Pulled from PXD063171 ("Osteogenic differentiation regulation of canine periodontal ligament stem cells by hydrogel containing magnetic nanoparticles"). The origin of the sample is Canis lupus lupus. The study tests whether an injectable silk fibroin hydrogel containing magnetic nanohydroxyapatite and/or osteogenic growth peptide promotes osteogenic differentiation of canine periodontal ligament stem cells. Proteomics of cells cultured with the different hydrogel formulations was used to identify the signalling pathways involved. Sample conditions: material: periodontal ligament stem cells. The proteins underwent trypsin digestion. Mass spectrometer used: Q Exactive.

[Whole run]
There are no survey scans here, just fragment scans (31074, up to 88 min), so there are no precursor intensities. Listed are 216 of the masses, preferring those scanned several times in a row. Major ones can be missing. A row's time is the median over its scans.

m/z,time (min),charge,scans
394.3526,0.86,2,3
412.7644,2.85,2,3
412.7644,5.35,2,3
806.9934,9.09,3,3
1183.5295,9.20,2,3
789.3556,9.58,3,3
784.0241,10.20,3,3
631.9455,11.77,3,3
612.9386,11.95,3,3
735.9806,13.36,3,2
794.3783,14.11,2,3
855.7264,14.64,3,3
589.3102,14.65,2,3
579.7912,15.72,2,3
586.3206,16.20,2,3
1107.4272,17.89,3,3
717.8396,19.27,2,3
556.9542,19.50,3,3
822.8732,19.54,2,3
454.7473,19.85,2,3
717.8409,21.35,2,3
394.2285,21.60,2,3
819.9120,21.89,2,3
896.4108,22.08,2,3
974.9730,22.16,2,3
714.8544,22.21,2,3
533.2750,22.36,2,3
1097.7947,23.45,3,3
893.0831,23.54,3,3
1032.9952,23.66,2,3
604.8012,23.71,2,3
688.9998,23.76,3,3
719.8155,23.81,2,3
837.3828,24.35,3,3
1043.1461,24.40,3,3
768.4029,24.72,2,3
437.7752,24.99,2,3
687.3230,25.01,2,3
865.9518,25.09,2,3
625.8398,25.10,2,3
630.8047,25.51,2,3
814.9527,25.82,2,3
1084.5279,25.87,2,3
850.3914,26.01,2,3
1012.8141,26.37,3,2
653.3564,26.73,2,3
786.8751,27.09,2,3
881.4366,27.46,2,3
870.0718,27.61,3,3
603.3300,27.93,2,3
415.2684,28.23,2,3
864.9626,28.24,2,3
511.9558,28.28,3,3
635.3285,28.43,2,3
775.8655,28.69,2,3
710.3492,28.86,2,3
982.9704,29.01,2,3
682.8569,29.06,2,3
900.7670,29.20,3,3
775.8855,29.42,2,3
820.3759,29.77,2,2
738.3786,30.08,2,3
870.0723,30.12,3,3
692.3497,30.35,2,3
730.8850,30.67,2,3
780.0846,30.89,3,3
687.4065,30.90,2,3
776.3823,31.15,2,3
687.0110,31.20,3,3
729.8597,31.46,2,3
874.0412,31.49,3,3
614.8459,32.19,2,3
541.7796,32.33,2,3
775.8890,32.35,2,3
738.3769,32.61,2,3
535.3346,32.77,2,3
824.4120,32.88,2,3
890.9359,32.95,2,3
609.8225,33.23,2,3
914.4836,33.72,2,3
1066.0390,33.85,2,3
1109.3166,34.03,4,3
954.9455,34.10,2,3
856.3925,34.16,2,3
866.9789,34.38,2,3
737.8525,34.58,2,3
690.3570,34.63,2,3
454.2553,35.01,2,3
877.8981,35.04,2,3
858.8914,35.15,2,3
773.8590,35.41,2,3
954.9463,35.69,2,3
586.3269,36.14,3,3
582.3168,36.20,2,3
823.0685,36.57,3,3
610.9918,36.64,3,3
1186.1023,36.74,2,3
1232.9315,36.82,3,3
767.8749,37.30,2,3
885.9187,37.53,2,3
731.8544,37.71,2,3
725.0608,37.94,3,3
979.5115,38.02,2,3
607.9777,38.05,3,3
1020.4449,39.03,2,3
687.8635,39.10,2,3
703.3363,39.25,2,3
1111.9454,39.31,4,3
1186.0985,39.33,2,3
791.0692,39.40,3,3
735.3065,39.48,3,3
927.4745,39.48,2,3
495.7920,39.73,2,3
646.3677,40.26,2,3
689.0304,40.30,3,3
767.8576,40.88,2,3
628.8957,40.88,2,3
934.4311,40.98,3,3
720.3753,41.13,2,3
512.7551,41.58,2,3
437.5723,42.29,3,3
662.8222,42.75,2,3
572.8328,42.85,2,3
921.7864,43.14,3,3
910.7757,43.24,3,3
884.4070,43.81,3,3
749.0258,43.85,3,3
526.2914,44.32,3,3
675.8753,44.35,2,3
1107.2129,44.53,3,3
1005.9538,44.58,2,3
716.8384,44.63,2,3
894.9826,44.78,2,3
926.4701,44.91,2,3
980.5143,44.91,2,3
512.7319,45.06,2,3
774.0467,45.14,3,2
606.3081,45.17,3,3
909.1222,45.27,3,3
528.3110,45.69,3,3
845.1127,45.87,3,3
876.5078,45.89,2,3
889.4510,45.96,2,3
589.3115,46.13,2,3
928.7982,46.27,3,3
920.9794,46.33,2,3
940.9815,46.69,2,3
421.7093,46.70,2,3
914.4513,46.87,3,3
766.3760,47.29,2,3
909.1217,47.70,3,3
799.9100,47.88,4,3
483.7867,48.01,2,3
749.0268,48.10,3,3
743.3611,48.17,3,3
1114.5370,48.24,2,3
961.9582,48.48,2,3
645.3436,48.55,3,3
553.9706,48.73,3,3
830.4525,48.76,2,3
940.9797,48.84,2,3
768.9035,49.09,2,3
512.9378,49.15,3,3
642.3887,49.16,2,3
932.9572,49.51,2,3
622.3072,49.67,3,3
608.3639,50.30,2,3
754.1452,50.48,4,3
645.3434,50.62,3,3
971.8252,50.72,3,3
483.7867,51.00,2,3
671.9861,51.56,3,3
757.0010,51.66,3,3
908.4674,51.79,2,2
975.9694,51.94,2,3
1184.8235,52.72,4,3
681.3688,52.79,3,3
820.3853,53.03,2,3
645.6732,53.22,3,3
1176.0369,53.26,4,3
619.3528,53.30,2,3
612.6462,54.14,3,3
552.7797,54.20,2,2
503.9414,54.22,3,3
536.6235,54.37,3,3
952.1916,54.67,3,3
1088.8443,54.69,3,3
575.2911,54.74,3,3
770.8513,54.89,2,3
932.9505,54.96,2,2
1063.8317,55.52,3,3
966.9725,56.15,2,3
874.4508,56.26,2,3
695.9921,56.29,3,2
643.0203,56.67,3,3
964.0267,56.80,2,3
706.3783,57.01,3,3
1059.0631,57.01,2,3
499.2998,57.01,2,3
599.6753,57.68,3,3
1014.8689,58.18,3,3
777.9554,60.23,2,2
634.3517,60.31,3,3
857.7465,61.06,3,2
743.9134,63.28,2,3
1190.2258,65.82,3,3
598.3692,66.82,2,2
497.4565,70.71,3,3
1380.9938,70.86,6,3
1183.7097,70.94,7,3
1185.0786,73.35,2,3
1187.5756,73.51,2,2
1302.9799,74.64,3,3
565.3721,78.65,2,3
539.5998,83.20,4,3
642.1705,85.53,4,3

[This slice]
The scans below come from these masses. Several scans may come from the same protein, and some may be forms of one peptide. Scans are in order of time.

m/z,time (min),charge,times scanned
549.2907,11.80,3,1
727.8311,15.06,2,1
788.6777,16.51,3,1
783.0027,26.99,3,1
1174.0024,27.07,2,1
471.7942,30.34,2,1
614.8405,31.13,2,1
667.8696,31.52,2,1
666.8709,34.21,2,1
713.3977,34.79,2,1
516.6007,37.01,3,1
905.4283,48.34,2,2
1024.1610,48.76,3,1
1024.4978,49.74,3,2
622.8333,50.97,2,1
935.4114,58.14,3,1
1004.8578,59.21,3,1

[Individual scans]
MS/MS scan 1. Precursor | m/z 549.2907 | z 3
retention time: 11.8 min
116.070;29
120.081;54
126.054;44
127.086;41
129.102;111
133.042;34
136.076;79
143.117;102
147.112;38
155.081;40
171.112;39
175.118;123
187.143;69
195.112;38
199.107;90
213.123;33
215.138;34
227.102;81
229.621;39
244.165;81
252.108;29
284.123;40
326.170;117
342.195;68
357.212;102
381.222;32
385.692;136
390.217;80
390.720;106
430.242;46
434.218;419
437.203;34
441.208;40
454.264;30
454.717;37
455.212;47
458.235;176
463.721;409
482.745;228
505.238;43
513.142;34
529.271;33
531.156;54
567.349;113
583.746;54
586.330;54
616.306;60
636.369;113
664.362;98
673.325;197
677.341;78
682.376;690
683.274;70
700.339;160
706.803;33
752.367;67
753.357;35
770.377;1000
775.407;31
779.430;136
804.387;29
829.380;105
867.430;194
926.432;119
Fragment annotation: y1 +R 175.118; y4 +PGE 458.235; y4^2 229.621; y5 +A 529.271; y6 +S 616.306; y7 +G 673.325; y8 +P 770.377; y8^2 385.692; y9 +P 867.430; y9^2 434.218; y10^2 +P 482.745; b3 +KVE 357.212; b4 +P 454.264; b5 +L 567.349; b6 +D 682.376; b7 +P 779.430; b7^2 390.217; y4-NH3 441.208; y8-H2O 752.367; y8-NH3 753.357; b6-H2O 664.362; internal PG-CO 127.086; internal PG 155.081; internal PP 195.112; internal EP-CO 199.107; internal EP 227.102; internal PGE 284.123; internal VEP 326.170; internal EPLD 455.212
Rank 1: KVEPLDPPPGSAPGER
Confidence: 99%
Competing matches: none found

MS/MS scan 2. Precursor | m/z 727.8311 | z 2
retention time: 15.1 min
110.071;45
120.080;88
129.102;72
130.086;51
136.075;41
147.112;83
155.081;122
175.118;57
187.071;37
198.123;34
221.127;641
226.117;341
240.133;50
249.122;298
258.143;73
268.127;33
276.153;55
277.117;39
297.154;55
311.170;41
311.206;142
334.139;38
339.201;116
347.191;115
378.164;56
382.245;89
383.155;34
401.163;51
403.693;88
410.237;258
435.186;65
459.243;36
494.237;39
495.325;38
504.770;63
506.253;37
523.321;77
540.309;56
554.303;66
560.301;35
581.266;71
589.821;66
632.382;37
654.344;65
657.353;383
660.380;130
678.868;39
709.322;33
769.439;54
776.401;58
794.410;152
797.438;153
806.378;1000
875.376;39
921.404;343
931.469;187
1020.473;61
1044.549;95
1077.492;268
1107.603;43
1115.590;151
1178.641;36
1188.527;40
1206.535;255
Fragment annotation: y1 +R 175.118; y4 +TSM 494.237; y5 +S 581.266; y6 +Q 709.322; y7 +P 806.378; y7^2 403.693; y8 +D 921.404; y9 +V 1020.473; y10 +G 1077.492; y11 +E 1206.535; b2 +TF 249.122; b3 +E 378.164; b4 +G 435.186; y11-H2O 1188.527; a2 221.127; internal EG 187.071; internal PQ-CO 198.123; internal PQ 226.117; internal FE 277.117; internal FEG 334.139; internal EGVD 401.163; F immonium 120.080
Rank 1: TFEGVDPQSTSMR
Confidence: 99%
Competing matches: none found

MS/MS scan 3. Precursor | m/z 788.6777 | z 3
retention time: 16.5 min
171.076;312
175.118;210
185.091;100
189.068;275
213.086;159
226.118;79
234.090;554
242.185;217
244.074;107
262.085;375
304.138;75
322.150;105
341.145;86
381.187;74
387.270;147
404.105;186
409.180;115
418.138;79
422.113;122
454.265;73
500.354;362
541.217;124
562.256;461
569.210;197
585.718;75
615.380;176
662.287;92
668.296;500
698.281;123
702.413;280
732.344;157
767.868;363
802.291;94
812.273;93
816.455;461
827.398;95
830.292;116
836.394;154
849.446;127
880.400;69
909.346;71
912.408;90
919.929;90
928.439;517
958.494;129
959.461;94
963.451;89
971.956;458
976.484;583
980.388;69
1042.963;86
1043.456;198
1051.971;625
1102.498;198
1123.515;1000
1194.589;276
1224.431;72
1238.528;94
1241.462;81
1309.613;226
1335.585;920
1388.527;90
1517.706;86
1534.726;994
Fragment annotation: y1 +R 175.118; y3 +VI 387.270; y4 +I 500.354; y5 +D 615.380; y6 +S 702.413; y7 +N 816.455; y8 +C[+57.0215] 976.484; y10 +AF 1194.589; y11 +D 1309.613; y13 +PQ 1534.726; y13^2 767.868; y14^2 +H 836.394; y16^2 +PS 928.439; y17^2 +S 971.956; y18^2 +C[+57.0215] 1051.971; y19^2 +T 1102.498; b2 +C[+57.0215]T 262.085; b3 +C[+57.0215] 422.113; b7 830.292; b10^2 +PQD 585.718; b11 +A 1241.462; b12 +F 1388.527; y8-NH3 959.461; y13-NH3 1517.706; y14-H2O^2 827.398; y16-NH3^2 919.929; y18-H2O^2 1042.963; y18-NH3^2 1043.456; b2-H2O 244.074; b3-H2O 404.105; b7-H2O 812.273; b11-NH3 1224.431; a2 234.090; a7 802.291; internal SP 185.091; internal PQ 226.118; internal PSH-H2O 304.138; internal PSH 322.150; internal PQD 341.145; internal SPSH 409.180; internal PSHPQD 662.287
Rank 1: C[+57.0215]TC[+57.0215]SPSHPQDAFC[+57.0215]NSDIVIR
Confidence: 99%
Competing matches: none found

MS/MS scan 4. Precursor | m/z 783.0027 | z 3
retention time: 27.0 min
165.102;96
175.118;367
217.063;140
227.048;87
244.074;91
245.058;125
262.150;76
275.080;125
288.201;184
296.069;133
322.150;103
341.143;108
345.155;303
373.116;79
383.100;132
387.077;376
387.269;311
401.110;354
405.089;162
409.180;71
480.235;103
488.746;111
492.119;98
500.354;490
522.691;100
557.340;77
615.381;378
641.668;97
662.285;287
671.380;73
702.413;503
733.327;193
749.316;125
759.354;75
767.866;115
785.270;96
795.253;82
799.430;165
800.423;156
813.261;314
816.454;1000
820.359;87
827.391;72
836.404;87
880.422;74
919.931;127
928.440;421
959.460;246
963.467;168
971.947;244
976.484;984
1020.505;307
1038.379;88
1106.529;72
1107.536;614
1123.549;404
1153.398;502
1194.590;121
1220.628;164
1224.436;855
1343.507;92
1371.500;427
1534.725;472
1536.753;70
Against scan 3, the neutral mass is about 17.03 Da lighter. The peaks in common include that scan's y6, y7, y8, y10, y13, y13^2, y16^2 and y17^2. Shifted by that mass: that scan's b2 to 245.058, b3 to 405.089, b7 to 813.261, b11 to 1224.436, b12 to 1371.500.
Fragment annotation: y1 +R 175.118; y2 +I 288.201; y3 +V 387.269; y4 +I 500.354; y5 +D 615.381; y6 +S 702.413; y7 +N 816.454; y8 +C[+57.0215] 976.484; y8^2 488.746; y9 +F 1123.549; y10 +A 1194.590; y13 +PQD 1534.725; y13^2 767.866; y16^2 +PSH 928.440; y17^2 +S 971.947; b2 +C[+39.9949]T 245.058; b3 +C[+57.0215] 405.089; b4 +S 492.119; b7 +PSH 813.261; b9 +PQ 1038.379; b10 +D 1153.398; b11 +A 1224.436; b12 +F 1371.500; y7-NH3 799.430; y8-NH3 959.460; y8-NH3^2 480.235; y9-NH3 1106.529; y13-NH3^2 759.354; y14-H2O^2 827.391; y16-NH3^2 919.931; b2-H2O 227.048; b3-H2O 387.077; b7-H2O 795.253; a2 217.063; a7 785.270; a12 1343.507; internal C[+57.0215]N 275.080; internal PSH 322.150; internal PQD 341.143; internal SPSH 409.180; internal PSHPQD 662.285
Rank 1: C[+39.9949]TC[+57.0215]SPSHPQDAFC[+57.0215]NSDIVIR
Confidence: 75%
Competing matches: none found

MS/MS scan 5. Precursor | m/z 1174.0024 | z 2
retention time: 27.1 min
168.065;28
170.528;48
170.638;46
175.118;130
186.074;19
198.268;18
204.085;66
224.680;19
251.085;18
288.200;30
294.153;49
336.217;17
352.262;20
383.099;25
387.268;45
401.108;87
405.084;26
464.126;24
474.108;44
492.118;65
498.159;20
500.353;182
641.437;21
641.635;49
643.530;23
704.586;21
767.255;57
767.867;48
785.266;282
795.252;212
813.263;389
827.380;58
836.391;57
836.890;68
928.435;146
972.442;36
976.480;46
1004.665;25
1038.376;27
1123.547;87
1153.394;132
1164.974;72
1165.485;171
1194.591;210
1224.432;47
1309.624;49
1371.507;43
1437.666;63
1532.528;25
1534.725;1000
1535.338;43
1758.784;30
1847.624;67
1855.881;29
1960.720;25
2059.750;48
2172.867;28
Relative to scan 3, the neutral mass is about 17.02 Da lighter. Shared peaks include that scan's y4, y8, y10, y11, y13, y13^2, y14^2 and y16^2. Shifted by that mass: scan 3's b3 to 405.084, b7 to 813.263, b11 to 1224.432, b12 to 1371.507.
Fragment annotation: y1 +R 175.118; y2 +I 288.200; y3 +V 387.268; y4 +I 500.353; y8 976.480; y9 +F 1123.547; y10 +A 1194.591; y11 +D 1309.624; y12 +Q 1437.666; y13 +P 1534.725; y13^2 767.867; y14^2 +H 836.391; y15 +S 1758.784; y16 +P 1855.881; y16^2 928.435; b3 +C[+39.9949]TC[+57.0215] 405.084; b4 +S 492.118; b7 +PSH 813.263; b9 +PQ 1038.376; b10 +D 1153.394; b11 +A 1224.432; b12 +F 1371.507; b16 1847.624; b17 +I 1960.720; b18 +V 2059.750; b19 +I 2172.867; y14-H2O^2 827.380; b4-H2O 474.108; b7-H2O 795.252; a4 464.126; a7 785.266; parent-H2O^2 1164.974; parent-NH3^2 1165.485; y14^2 13C 836.890
Rank 1: C[+39.9949]TC[+57.0215]SPSHPQDAFC[+57.0215]NSDIVIR
Confidence: 75%
Competing matches: none found

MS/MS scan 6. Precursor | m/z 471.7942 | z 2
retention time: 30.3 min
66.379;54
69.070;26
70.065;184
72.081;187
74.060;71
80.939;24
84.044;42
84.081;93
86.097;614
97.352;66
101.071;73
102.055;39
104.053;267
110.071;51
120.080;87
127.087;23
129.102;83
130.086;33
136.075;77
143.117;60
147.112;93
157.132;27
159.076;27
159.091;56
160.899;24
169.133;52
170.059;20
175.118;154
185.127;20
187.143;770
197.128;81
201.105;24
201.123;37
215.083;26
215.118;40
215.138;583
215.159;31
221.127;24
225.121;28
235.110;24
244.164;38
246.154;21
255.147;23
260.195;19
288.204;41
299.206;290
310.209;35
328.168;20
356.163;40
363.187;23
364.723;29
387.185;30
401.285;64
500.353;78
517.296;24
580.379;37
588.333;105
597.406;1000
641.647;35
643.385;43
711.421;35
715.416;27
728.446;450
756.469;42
Fragment annotation: y1 +R 175.118; y2 +L 288.204; y3 +L 401.285; y4 +V 500.353; y5 +P 597.406; y5^2 299.206; y6 +M 728.446; y6^2 364.723; b2 +TL 215.138; y5-NH3 580.379; y6-NH3 711.421; b2-H2O 197.128; b3-H2O 328.168; a1 74.060; a2 187.143; internal PVL 310.209; P immonium 70.065; V immonium 72.081; L/I immonium 86.097; M immonium 104.053
Rank 1: TLMPVLLR
Confidence: 99%
Competing matches: none found

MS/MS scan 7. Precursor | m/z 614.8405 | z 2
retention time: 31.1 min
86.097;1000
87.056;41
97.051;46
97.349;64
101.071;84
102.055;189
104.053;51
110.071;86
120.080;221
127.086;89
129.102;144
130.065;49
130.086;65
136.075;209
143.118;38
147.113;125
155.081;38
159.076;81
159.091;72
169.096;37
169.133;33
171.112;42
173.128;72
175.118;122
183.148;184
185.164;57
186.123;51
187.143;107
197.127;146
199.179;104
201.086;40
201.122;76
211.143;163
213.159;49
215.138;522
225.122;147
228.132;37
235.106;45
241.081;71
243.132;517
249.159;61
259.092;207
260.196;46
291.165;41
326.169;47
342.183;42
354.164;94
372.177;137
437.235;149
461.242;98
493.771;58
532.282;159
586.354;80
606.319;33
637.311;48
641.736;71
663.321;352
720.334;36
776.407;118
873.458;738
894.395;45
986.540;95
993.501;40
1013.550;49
Fragment annotation: y1 +R 175.118; y5 461.242; y6 +A 532.282; y7 +M 663.321; y8 +L 776.407; y9 +P 873.458; y9^2 437.235; y10 +L 986.540; y10^2 493.771; b2 +EI 243.132; b2-H2O 225.122; a1 102.055; a2 215.138; parent-NH3^2 606.319; internal LP-CO 183.148; internal LP 211.143; internal PLM 342.183; L/I immonium 86.097; M immonium 104.053
Rank 1: EILPLMAAAGSR
Confidence: 99%
Competing matches: none found

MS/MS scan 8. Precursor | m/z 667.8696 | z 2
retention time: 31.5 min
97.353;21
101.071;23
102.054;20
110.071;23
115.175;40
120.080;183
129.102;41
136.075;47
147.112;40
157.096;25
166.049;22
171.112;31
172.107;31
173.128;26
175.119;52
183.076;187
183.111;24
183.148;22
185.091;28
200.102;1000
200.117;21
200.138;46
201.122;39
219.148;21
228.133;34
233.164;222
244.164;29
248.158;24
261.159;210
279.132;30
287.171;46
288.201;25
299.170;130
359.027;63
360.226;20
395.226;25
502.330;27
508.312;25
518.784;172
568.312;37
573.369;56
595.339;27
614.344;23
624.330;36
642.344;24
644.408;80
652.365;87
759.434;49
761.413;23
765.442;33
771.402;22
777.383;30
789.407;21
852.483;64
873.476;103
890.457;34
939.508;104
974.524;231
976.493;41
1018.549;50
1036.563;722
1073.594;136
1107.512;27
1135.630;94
Fragment annotation: y1 +K 147.112; y2 +T 248.158; y3 +F 395.226; y4 +L 508.312; y5 +S 595.339; y6 +G 652.365; y7 +L 765.442; y8 +S 852.483; y9 +S 939.508; y10 +P 1036.563; y10^2 518.784; y11 +V 1135.630; y11^2 568.312; b2 +AQ 200.102; b3 +V 299.170; y1-H2O 129.102; y10-H2O 1018.549; b2-NH3 183.076; a2 172.107; internal PS-CO 157.096; internal LG 171.112; internal SL-CO 173.128; internal SL-H2O 183.111; internal PS 185.091; internal QV-CO 200.138; internal SL 201.122; internal QV 228.133; internal LF-CO 233.164; internal LF 261.159; Q immonium 101.071; F immonium 120.080
Rank 1: AQVPSSLGSLFTK
Confidence: 99%
Competing matches: none found

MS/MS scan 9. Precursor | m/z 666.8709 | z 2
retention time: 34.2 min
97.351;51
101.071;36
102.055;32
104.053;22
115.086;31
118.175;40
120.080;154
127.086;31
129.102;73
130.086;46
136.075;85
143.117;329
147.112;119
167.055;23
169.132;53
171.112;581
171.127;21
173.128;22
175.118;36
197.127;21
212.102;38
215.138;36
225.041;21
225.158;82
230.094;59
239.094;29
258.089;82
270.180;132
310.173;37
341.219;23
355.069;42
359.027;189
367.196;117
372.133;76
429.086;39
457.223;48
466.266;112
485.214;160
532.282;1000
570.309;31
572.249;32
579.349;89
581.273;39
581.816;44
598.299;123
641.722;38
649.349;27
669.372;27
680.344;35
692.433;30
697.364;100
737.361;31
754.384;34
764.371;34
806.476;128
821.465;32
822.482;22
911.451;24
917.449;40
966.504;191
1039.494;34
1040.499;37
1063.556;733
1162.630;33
Fragment annotation: y1 +K 147.112; y2 +Y 310.173; y3 +G 367.196; y4 +V 466.266; y5 +L 579.349; y6 +I 692.433; y7 +N 806.476; y8 +C[+57.0215] 966.504; y9 +P 1063.556; y9^2 532.282; y10 +V 1162.630; y10^2 581.816; b2 +GI 171.112; b3 +V 270.180; b7 754.384; y1-H2O 129.102; y1-NH3 130.086; b7-NH3 737.361; a2 143.117; internal VP-CO 169.132; internal VP 197.127; internal PC[+57.0215]-CO 230.094; internal PC[+57.0215] 258.089; internal NIL 341.219; internal PC[+57.0215]N 372.133; internal PC[+57.0215]NI 485.214; internal PC[+57.0215]NIL 598.299; internal PC[+57.0215]NILV 697.364; Y immonium 136.075
Rank 1: GIVPC[+57.0215]NILVGYK
Confidence: 99%
Competing matches: none found

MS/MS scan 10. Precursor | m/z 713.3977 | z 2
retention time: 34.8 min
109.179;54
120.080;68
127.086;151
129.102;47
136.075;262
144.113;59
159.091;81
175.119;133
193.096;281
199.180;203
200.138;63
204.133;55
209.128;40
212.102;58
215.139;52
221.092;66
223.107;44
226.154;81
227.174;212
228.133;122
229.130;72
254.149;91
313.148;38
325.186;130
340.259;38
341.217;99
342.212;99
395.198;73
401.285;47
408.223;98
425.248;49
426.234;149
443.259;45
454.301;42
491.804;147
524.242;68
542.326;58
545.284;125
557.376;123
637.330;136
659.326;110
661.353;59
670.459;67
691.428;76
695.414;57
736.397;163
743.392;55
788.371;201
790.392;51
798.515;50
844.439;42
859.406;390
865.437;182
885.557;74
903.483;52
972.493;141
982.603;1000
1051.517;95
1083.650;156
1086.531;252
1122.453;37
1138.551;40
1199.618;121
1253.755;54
Fragment annotation: y1 +R 175.119; y5 545.284; y6 +N 659.326; y7 +E 788.371; y8 +A 859.406; y9 +L 972.493; y10 +N 1086.531; y11 +L 1199.618; b2 +LL 227.174; b3 +L 340.259; b4 +N 454.301; y2-NH3 229.130; a2 199.180; internal LLN 341.217
Rank 1: LLLNLAENPAMAR
Confidence: 99%
Competing matches: none found
Probably co-isolated: DDGSWEVIEGYR/2 at m/z 713.32, with y4 524.242; y5 637.330; y6 736.397; y7 865.437; y8 1051.517; y9 1138.551

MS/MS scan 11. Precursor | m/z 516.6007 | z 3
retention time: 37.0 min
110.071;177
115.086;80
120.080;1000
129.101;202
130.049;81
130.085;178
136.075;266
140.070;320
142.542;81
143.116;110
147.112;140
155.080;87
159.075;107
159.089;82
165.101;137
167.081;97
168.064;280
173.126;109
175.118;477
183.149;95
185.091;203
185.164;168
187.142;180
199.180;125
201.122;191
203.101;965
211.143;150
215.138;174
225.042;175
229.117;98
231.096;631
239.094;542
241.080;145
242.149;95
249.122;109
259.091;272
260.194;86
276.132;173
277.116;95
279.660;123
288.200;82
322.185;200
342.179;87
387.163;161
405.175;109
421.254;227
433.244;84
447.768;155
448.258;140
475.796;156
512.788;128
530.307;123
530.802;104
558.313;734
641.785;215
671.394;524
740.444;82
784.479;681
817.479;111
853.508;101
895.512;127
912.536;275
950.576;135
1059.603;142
Fragment annotation: y1 +R 175.118; y2 +F 322.185; y3 +V 421.254; y4 +H 558.313; y4^2 279.660; y5 +L 671.394; y6 +L 784.479; y7 +Q 912.536; y8 +F 1059.603; y8^2 530.307; b2 +TE 231.096; y7-NH3 895.512; y7-NH3^2 448.258; a2 203.101; internal EE-H2O 241.080; internal QL 242.149; internal EF-CO 249.122; internal EE 259.091; internal FQ 276.132; internal EF 277.116; internal EFQ-H2O 387.163; internal EFQ 405.175; H immonium 110.071; F immonium 120.080
Rank 1: TEEEFQLLHVFR
Confidence: 99%
Competing matches: none found

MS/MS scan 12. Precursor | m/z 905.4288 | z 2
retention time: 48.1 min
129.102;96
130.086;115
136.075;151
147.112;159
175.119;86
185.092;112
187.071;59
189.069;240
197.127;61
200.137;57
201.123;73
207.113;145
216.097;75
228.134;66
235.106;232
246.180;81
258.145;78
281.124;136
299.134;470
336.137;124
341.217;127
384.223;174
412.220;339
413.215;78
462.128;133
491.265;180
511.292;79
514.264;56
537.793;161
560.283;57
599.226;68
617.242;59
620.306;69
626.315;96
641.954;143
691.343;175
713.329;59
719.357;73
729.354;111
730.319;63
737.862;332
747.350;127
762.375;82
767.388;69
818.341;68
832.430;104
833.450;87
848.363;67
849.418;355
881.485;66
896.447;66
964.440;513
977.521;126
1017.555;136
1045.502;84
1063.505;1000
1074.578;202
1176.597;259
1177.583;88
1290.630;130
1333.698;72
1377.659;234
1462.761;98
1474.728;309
Fragment annotation: y1 +K 147.112; y2 +V 246.180; y4 +NM 491.265; y5 +E 620.306; y6 +A 691.343; y7 +A 762.375; y8 +S 849.418; y9 +D 964.440; y10 +V 1063.505; y11 +I 1176.597; y12 +N 1290.630; y13 +S 1377.659; y14 +P 1474.728; y14^2 737.862; b2 +MG 189.069; b3 +F 336.137; b7 747.350; y1-H2O 129.102; y1-NH3 130.086; y10-H2O 1045.502; y14-NH3^2 729.354; b6-NH3 617.242; b7-NH3 730.319; a7 719.357; internal PS 185.092; internal NI-CO 200.137; internal NI 228.134; internal PSN-H2O 281.124; internal PSN 299.134; internal PSNI 412.220; internal PSNIVD 626.315
Rank 1: MGFPSNIVDSAAENMVK
Confidence: 99%
Competing matches: none found

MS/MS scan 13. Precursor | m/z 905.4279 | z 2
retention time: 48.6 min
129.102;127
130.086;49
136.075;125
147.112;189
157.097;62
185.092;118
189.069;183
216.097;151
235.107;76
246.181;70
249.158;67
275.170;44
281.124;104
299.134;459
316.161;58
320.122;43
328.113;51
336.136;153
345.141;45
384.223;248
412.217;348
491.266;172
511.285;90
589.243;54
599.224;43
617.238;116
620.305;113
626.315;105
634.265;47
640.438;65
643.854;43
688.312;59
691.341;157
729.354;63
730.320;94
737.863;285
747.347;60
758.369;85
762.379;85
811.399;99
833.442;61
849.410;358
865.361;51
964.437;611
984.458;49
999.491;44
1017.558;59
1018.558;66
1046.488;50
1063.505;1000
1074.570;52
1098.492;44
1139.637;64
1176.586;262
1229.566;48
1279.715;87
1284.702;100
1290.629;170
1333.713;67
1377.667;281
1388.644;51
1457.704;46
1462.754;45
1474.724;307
The same precursor as scan 12. Shared peaks include scan 12's y8, y9, y10, y11, y12, y13, y14 and y14^2.
Fragment annotation: y1 +K 147.112; y2 +V 246.181; y4 +NM 491.266; y5 +E 620.305; y6 +A 691.341; y7 +A 762.379; y8 +S 849.410; y9 +D 964.437; y10 +V 1063.505; y11 +I 1176.586; y12 +N 1290.629; y13 +S 1377.667; y14 +P 1474.724; y14^2 737.863; y15^2 +F 811.399; b2 +MG 189.069; b3 +F 336.136; b6 +PSN 634.265; b7 +I 747.347; y1-H2O 129.102; y1-NH3 130.086; y10-NH3 1046.488; y14-NH3 1457.704; y14-NH3^2 729.354; b6-NH3 617.238; b7-NH3 730.320; internal PS-CO 157.097; internal PS 185.092; internal PSN-H2O 281.124; internal PSN 299.134; internal DSAA 345.141; internal PSNI 412.217; internal PSNIV 511.285; internal PSNIVD 626.315
Rank 1: MGFPSNIVDSAAENMVK
Confidence: 99%
Competing matches: none found

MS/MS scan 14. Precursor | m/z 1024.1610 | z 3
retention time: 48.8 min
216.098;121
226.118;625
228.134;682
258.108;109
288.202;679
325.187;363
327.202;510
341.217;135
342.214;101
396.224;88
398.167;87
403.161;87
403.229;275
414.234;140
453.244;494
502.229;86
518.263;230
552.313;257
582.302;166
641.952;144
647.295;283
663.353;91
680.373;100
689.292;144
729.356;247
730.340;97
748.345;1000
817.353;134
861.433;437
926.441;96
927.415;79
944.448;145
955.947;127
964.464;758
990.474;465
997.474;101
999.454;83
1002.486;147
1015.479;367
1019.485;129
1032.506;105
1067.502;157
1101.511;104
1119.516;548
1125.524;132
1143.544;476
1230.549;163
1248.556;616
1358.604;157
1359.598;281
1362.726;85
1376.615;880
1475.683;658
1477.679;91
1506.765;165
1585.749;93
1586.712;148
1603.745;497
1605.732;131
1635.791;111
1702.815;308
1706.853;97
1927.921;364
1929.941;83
Fragment annotation: y2 +LR 288.202; y3 +D 403.229; y5 +ED 647.295; y6 +T 748.345; y7 +I 861.433; y8 +E 990.474; y9 +E 1119.516; y10 +E 1248.556; y11 +Q 1376.615; y12 +V 1475.683; y13 +Q 1603.745; y14 +V 1702.815; y16 +PQ 1927.921; y16^2 964.464; b2 +NL 228.134; b3 +V 327.202; b4 +S 414.234; b6 +WE 729.356; b8 +SQ 944.448; b9 +A 1015.479; b10 +Q 1143.544; y6-H2O 730.340; y9-H2O 1101.511; y10-H2O 1230.549; y11-H2O 1358.604; y11-NH3 1359.598; y13-NH3 1586.712; y16-NH3^2 955.947; y17-H2O^2 1019.485; b4-H2O 396.224; b5-H2O 582.302; b8-H2O 926.441; b8-NH3 927.415; b9-H2O 997.474; b10-H2O 1125.524; internal SQ 216.098; internal QP 226.118; internal QE 258.108; internal PQV 325.187; internal SWE 403.161; internal QPQV 453.244; internal VSWE 502.229; internal PQVQV 552.313; internal PQVQVQ 680.373
Rank 1: NLVSWESQAQPQVQVQEEEITEDDLR
Confidence: 99%
Competing matches: none found

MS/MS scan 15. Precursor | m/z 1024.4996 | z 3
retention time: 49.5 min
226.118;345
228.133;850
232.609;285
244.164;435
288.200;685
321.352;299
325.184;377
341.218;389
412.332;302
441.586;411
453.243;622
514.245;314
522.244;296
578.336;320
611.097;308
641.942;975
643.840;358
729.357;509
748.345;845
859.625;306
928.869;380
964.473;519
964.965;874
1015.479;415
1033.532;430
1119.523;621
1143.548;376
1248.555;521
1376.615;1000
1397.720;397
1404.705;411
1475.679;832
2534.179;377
Fragment annotation: y2 +LR 288.200; y6 748.345; y9 +EEI 1119.523; y10 +E 1248.555; y11 +Q 1376.615; y12 +V 1475.679; y16^2 964.473; b2 +NL 228.133; b6 729.357; b9 +SQA 1015.479; b10 +Q 1143.548; internal QP 226.118; internal PQV 325.184; internal QPQV 453.243
Rank 1: NLVSWESQAQPQVQVQEEEITEDDLR with an M+1 precursor
Confidence: 90%
Competing matches: none found

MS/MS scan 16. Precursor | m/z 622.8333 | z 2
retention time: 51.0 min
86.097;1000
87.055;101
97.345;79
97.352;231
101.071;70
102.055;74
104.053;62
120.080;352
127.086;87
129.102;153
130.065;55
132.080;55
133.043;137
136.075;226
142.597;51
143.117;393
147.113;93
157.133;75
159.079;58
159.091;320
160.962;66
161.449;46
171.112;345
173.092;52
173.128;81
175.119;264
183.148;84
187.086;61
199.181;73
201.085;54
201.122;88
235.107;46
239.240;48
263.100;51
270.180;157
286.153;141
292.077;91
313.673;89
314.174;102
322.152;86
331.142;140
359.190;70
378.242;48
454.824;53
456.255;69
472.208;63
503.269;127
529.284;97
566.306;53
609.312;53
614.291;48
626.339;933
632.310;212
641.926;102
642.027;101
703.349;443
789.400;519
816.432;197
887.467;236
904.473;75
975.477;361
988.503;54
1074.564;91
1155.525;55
Fragment annotation: y1 +R 175.119; y4 +PWA 529.284; y5 +P 626.339; y5^2 313.673; y6 +Y 789.400; y7 +W 975.477; b2 +GI 171.112; b3 +V 270.180; b4 +W 456.255; y5-NH3 609.312; a2 143.117; internal VW 286.153; L/I immonium 86.097; Y immonium 136.075; W immonium 159.091
Rank 1: GIVWYPPWAR
Confidence: 99%
Competing matches: none found

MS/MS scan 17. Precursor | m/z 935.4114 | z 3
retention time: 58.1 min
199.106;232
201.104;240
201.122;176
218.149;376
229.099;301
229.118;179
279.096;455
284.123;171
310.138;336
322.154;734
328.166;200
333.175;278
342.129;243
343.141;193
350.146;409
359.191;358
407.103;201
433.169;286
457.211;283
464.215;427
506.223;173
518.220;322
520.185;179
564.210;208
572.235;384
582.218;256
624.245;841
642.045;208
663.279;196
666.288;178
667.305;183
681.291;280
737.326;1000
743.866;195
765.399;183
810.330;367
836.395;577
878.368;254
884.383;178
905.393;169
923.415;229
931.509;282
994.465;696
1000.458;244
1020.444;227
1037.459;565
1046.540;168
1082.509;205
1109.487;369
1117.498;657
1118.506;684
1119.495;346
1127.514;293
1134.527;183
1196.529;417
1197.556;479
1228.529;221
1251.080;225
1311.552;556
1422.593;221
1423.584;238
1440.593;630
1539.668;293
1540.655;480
Fragment annotation: y2 +AK 218.149; y3 +D 333.175; y4 +M 464.215; y5 +C[+57.0215] 624.245; y6 +L 737.326; y7 +V 836.395; y9 +GT 994.465; y10 +D 1109.487; y11 +S 1196.529; y12 +D 1311.552; y13 +E 1440.593; y14 +V 1539.668; y16^2 +PM 884.383; b2 +YD 279.096; b5 +ATM 582.218; b6 +V 681.291; b7 +E 810.330; b8 +I 923.415; b9 +N 1037.459; y2-NH3 201.122; y13-H2O 1422.593; y13-NH3 1423.584; b4-H2O 433.169; b5-H2O 564.210; b6-H2O 663.279; b8-H2O 905.393; b9-NH3 1020.444; b10-NH3 1117.498; internal PM-CO 201.104; internal PM 229.099; internal VE 229.118; internal PMV 328.166; internal NPM 343.141; internal C[+57.0215]MD 407.103; internal PMVE 457.211; internal LC[+57.0215]MD 520.185; internal PMVED 572.235; b10-NH3 13C 1118.506
Rank 1: YDATMVEINPMVEDSDGTVLC[+57.0215]MDAK
Confidence: 99%
Competing matches: none found

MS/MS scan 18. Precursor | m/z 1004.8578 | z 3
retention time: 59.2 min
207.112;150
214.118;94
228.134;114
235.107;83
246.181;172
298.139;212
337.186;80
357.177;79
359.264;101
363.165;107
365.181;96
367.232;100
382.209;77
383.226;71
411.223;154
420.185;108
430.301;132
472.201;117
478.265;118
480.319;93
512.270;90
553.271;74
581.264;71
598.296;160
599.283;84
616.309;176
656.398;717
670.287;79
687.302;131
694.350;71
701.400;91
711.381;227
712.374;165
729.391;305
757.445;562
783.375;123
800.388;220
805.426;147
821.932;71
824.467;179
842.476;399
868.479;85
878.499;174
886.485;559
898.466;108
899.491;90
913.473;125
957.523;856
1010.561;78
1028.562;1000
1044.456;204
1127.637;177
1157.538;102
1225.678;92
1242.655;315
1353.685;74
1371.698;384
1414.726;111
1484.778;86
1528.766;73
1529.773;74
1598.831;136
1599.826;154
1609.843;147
Fragment annotation: y2 +VK 246.181; y3 +I 359.264; y4 +A 430.301; y6 +PE 656.398; y7 +T 757.445; y8 +E 886.485; y9 +A 957.523; y10 +A 1028.562; y11 +V 1127.637; y12 +D 1242.655; y13 +E 1371.698; y14 +I 1484.778; y15 +N 1598.831; b2 +SF 235.107; b3 +Q 363.165; b4 +G 420.185; b6 +PV 616.309; b7 +L 729.391; b8 +I 842.476; b9 +G 899.491; b15 1414.726; b16 +N 1528.766; y8-H2O 868.479; y13-H2O 1353.685; b6-H2O 598.296; b6-NH3 599.283; b7-H2O 711.381; b8-H2O 824.467; a2 207.112; a7 701.400; internal VN 214.118; internal NI 228.134; internal PEA 298.139; internal NIE 357.177; internal GPVL 367.232; internal QGPV 382.209; internal PEAI 411.223; internal NIED 472.201; internal PVLIG 480.319; b16 13C 1529.773; y15 13C 1599.826
Rank 1: SFQGPVLIGSSQGGVNIEDVAAETPEAIVK
Confidence: 99%
Competing matches: none found

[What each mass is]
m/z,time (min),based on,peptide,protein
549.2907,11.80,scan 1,KVEPLDPPPGSAPGER,YARS1
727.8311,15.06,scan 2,TFEGVDPQSTSMR,GDI1
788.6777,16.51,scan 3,C[+57.0215]TC[+57.0215]SPSHPQDAFC[+57.0215]NSDIVIR,TIMP-3
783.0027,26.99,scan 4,C[+39.9949]TC[+57.0215]SPSHPQDAFC[+57.0215]NSDIVIR (uncertain),"TIMP-3, if the peptide is right"
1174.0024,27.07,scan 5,C[+39.9949]TC[+57.0215]SPSHPQDAFC[+57.0215]NSDIVIR (uncertain),"TIMP-3, if the peptide is right"
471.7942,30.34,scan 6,TLMPVLLR,NHERF4
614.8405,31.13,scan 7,EILPLMAAAGSR,NHERF4
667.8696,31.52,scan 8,AQVPSSLGSLFTK,ARMCX3
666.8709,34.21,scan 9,GIVPC[+57.0215]NILVGYK,SERINC1
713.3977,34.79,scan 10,LLLNLAENPAMAR,ARMCX3
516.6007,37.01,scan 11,TEEEFQLLHVFR,NHERF4
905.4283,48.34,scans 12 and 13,MGFPSNIVDSAAENMVK,SUCLA2
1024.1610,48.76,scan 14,NLVSWESQAQPQVQVQEEEITEDDLR,Syntaxin-7 (A0A8C0MNL0)
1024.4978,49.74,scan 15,NLVSWESQAQPQVQVQEEEITEDDLR with an M+1 precursor,Syntaxin-7 (A0A8C0MNL0)
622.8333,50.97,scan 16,GIVWYPPWAR,ARMCX3
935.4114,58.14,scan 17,YDATMVEINPMVEDSDGTVLC[+57.0215]MDAK,SUCLA2
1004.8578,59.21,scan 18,SFQGPVLIGSSQGGVNIEDVAAETPEAIVK,SUCLA2

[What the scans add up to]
- Scans 6, 7 and 11: 3 peptides of NLR family member X1 (NHERF4, A0A8C0Z2I4). These scans cover residues 225-236, 459-470 and 744-751 of its 1461 residues.
- Scans 8, 10 and 16: 3 peptides of Armadillo repeat-containing X-linked protein 3 (ARMCX3, A0A8C0T849). These scans cover residues 72-81, 266-278 and 283-295 of its 379 residues.
- Scans 12, 13, 17 and 18: 3 peptides of Succinate--CoA ligase [ADP-forming] subunit beta, mitochondrial (SUCLA2, A0A8C0SHA5). These scans cover residues 324-353, 374-390 and 398-422 of its 649 residues.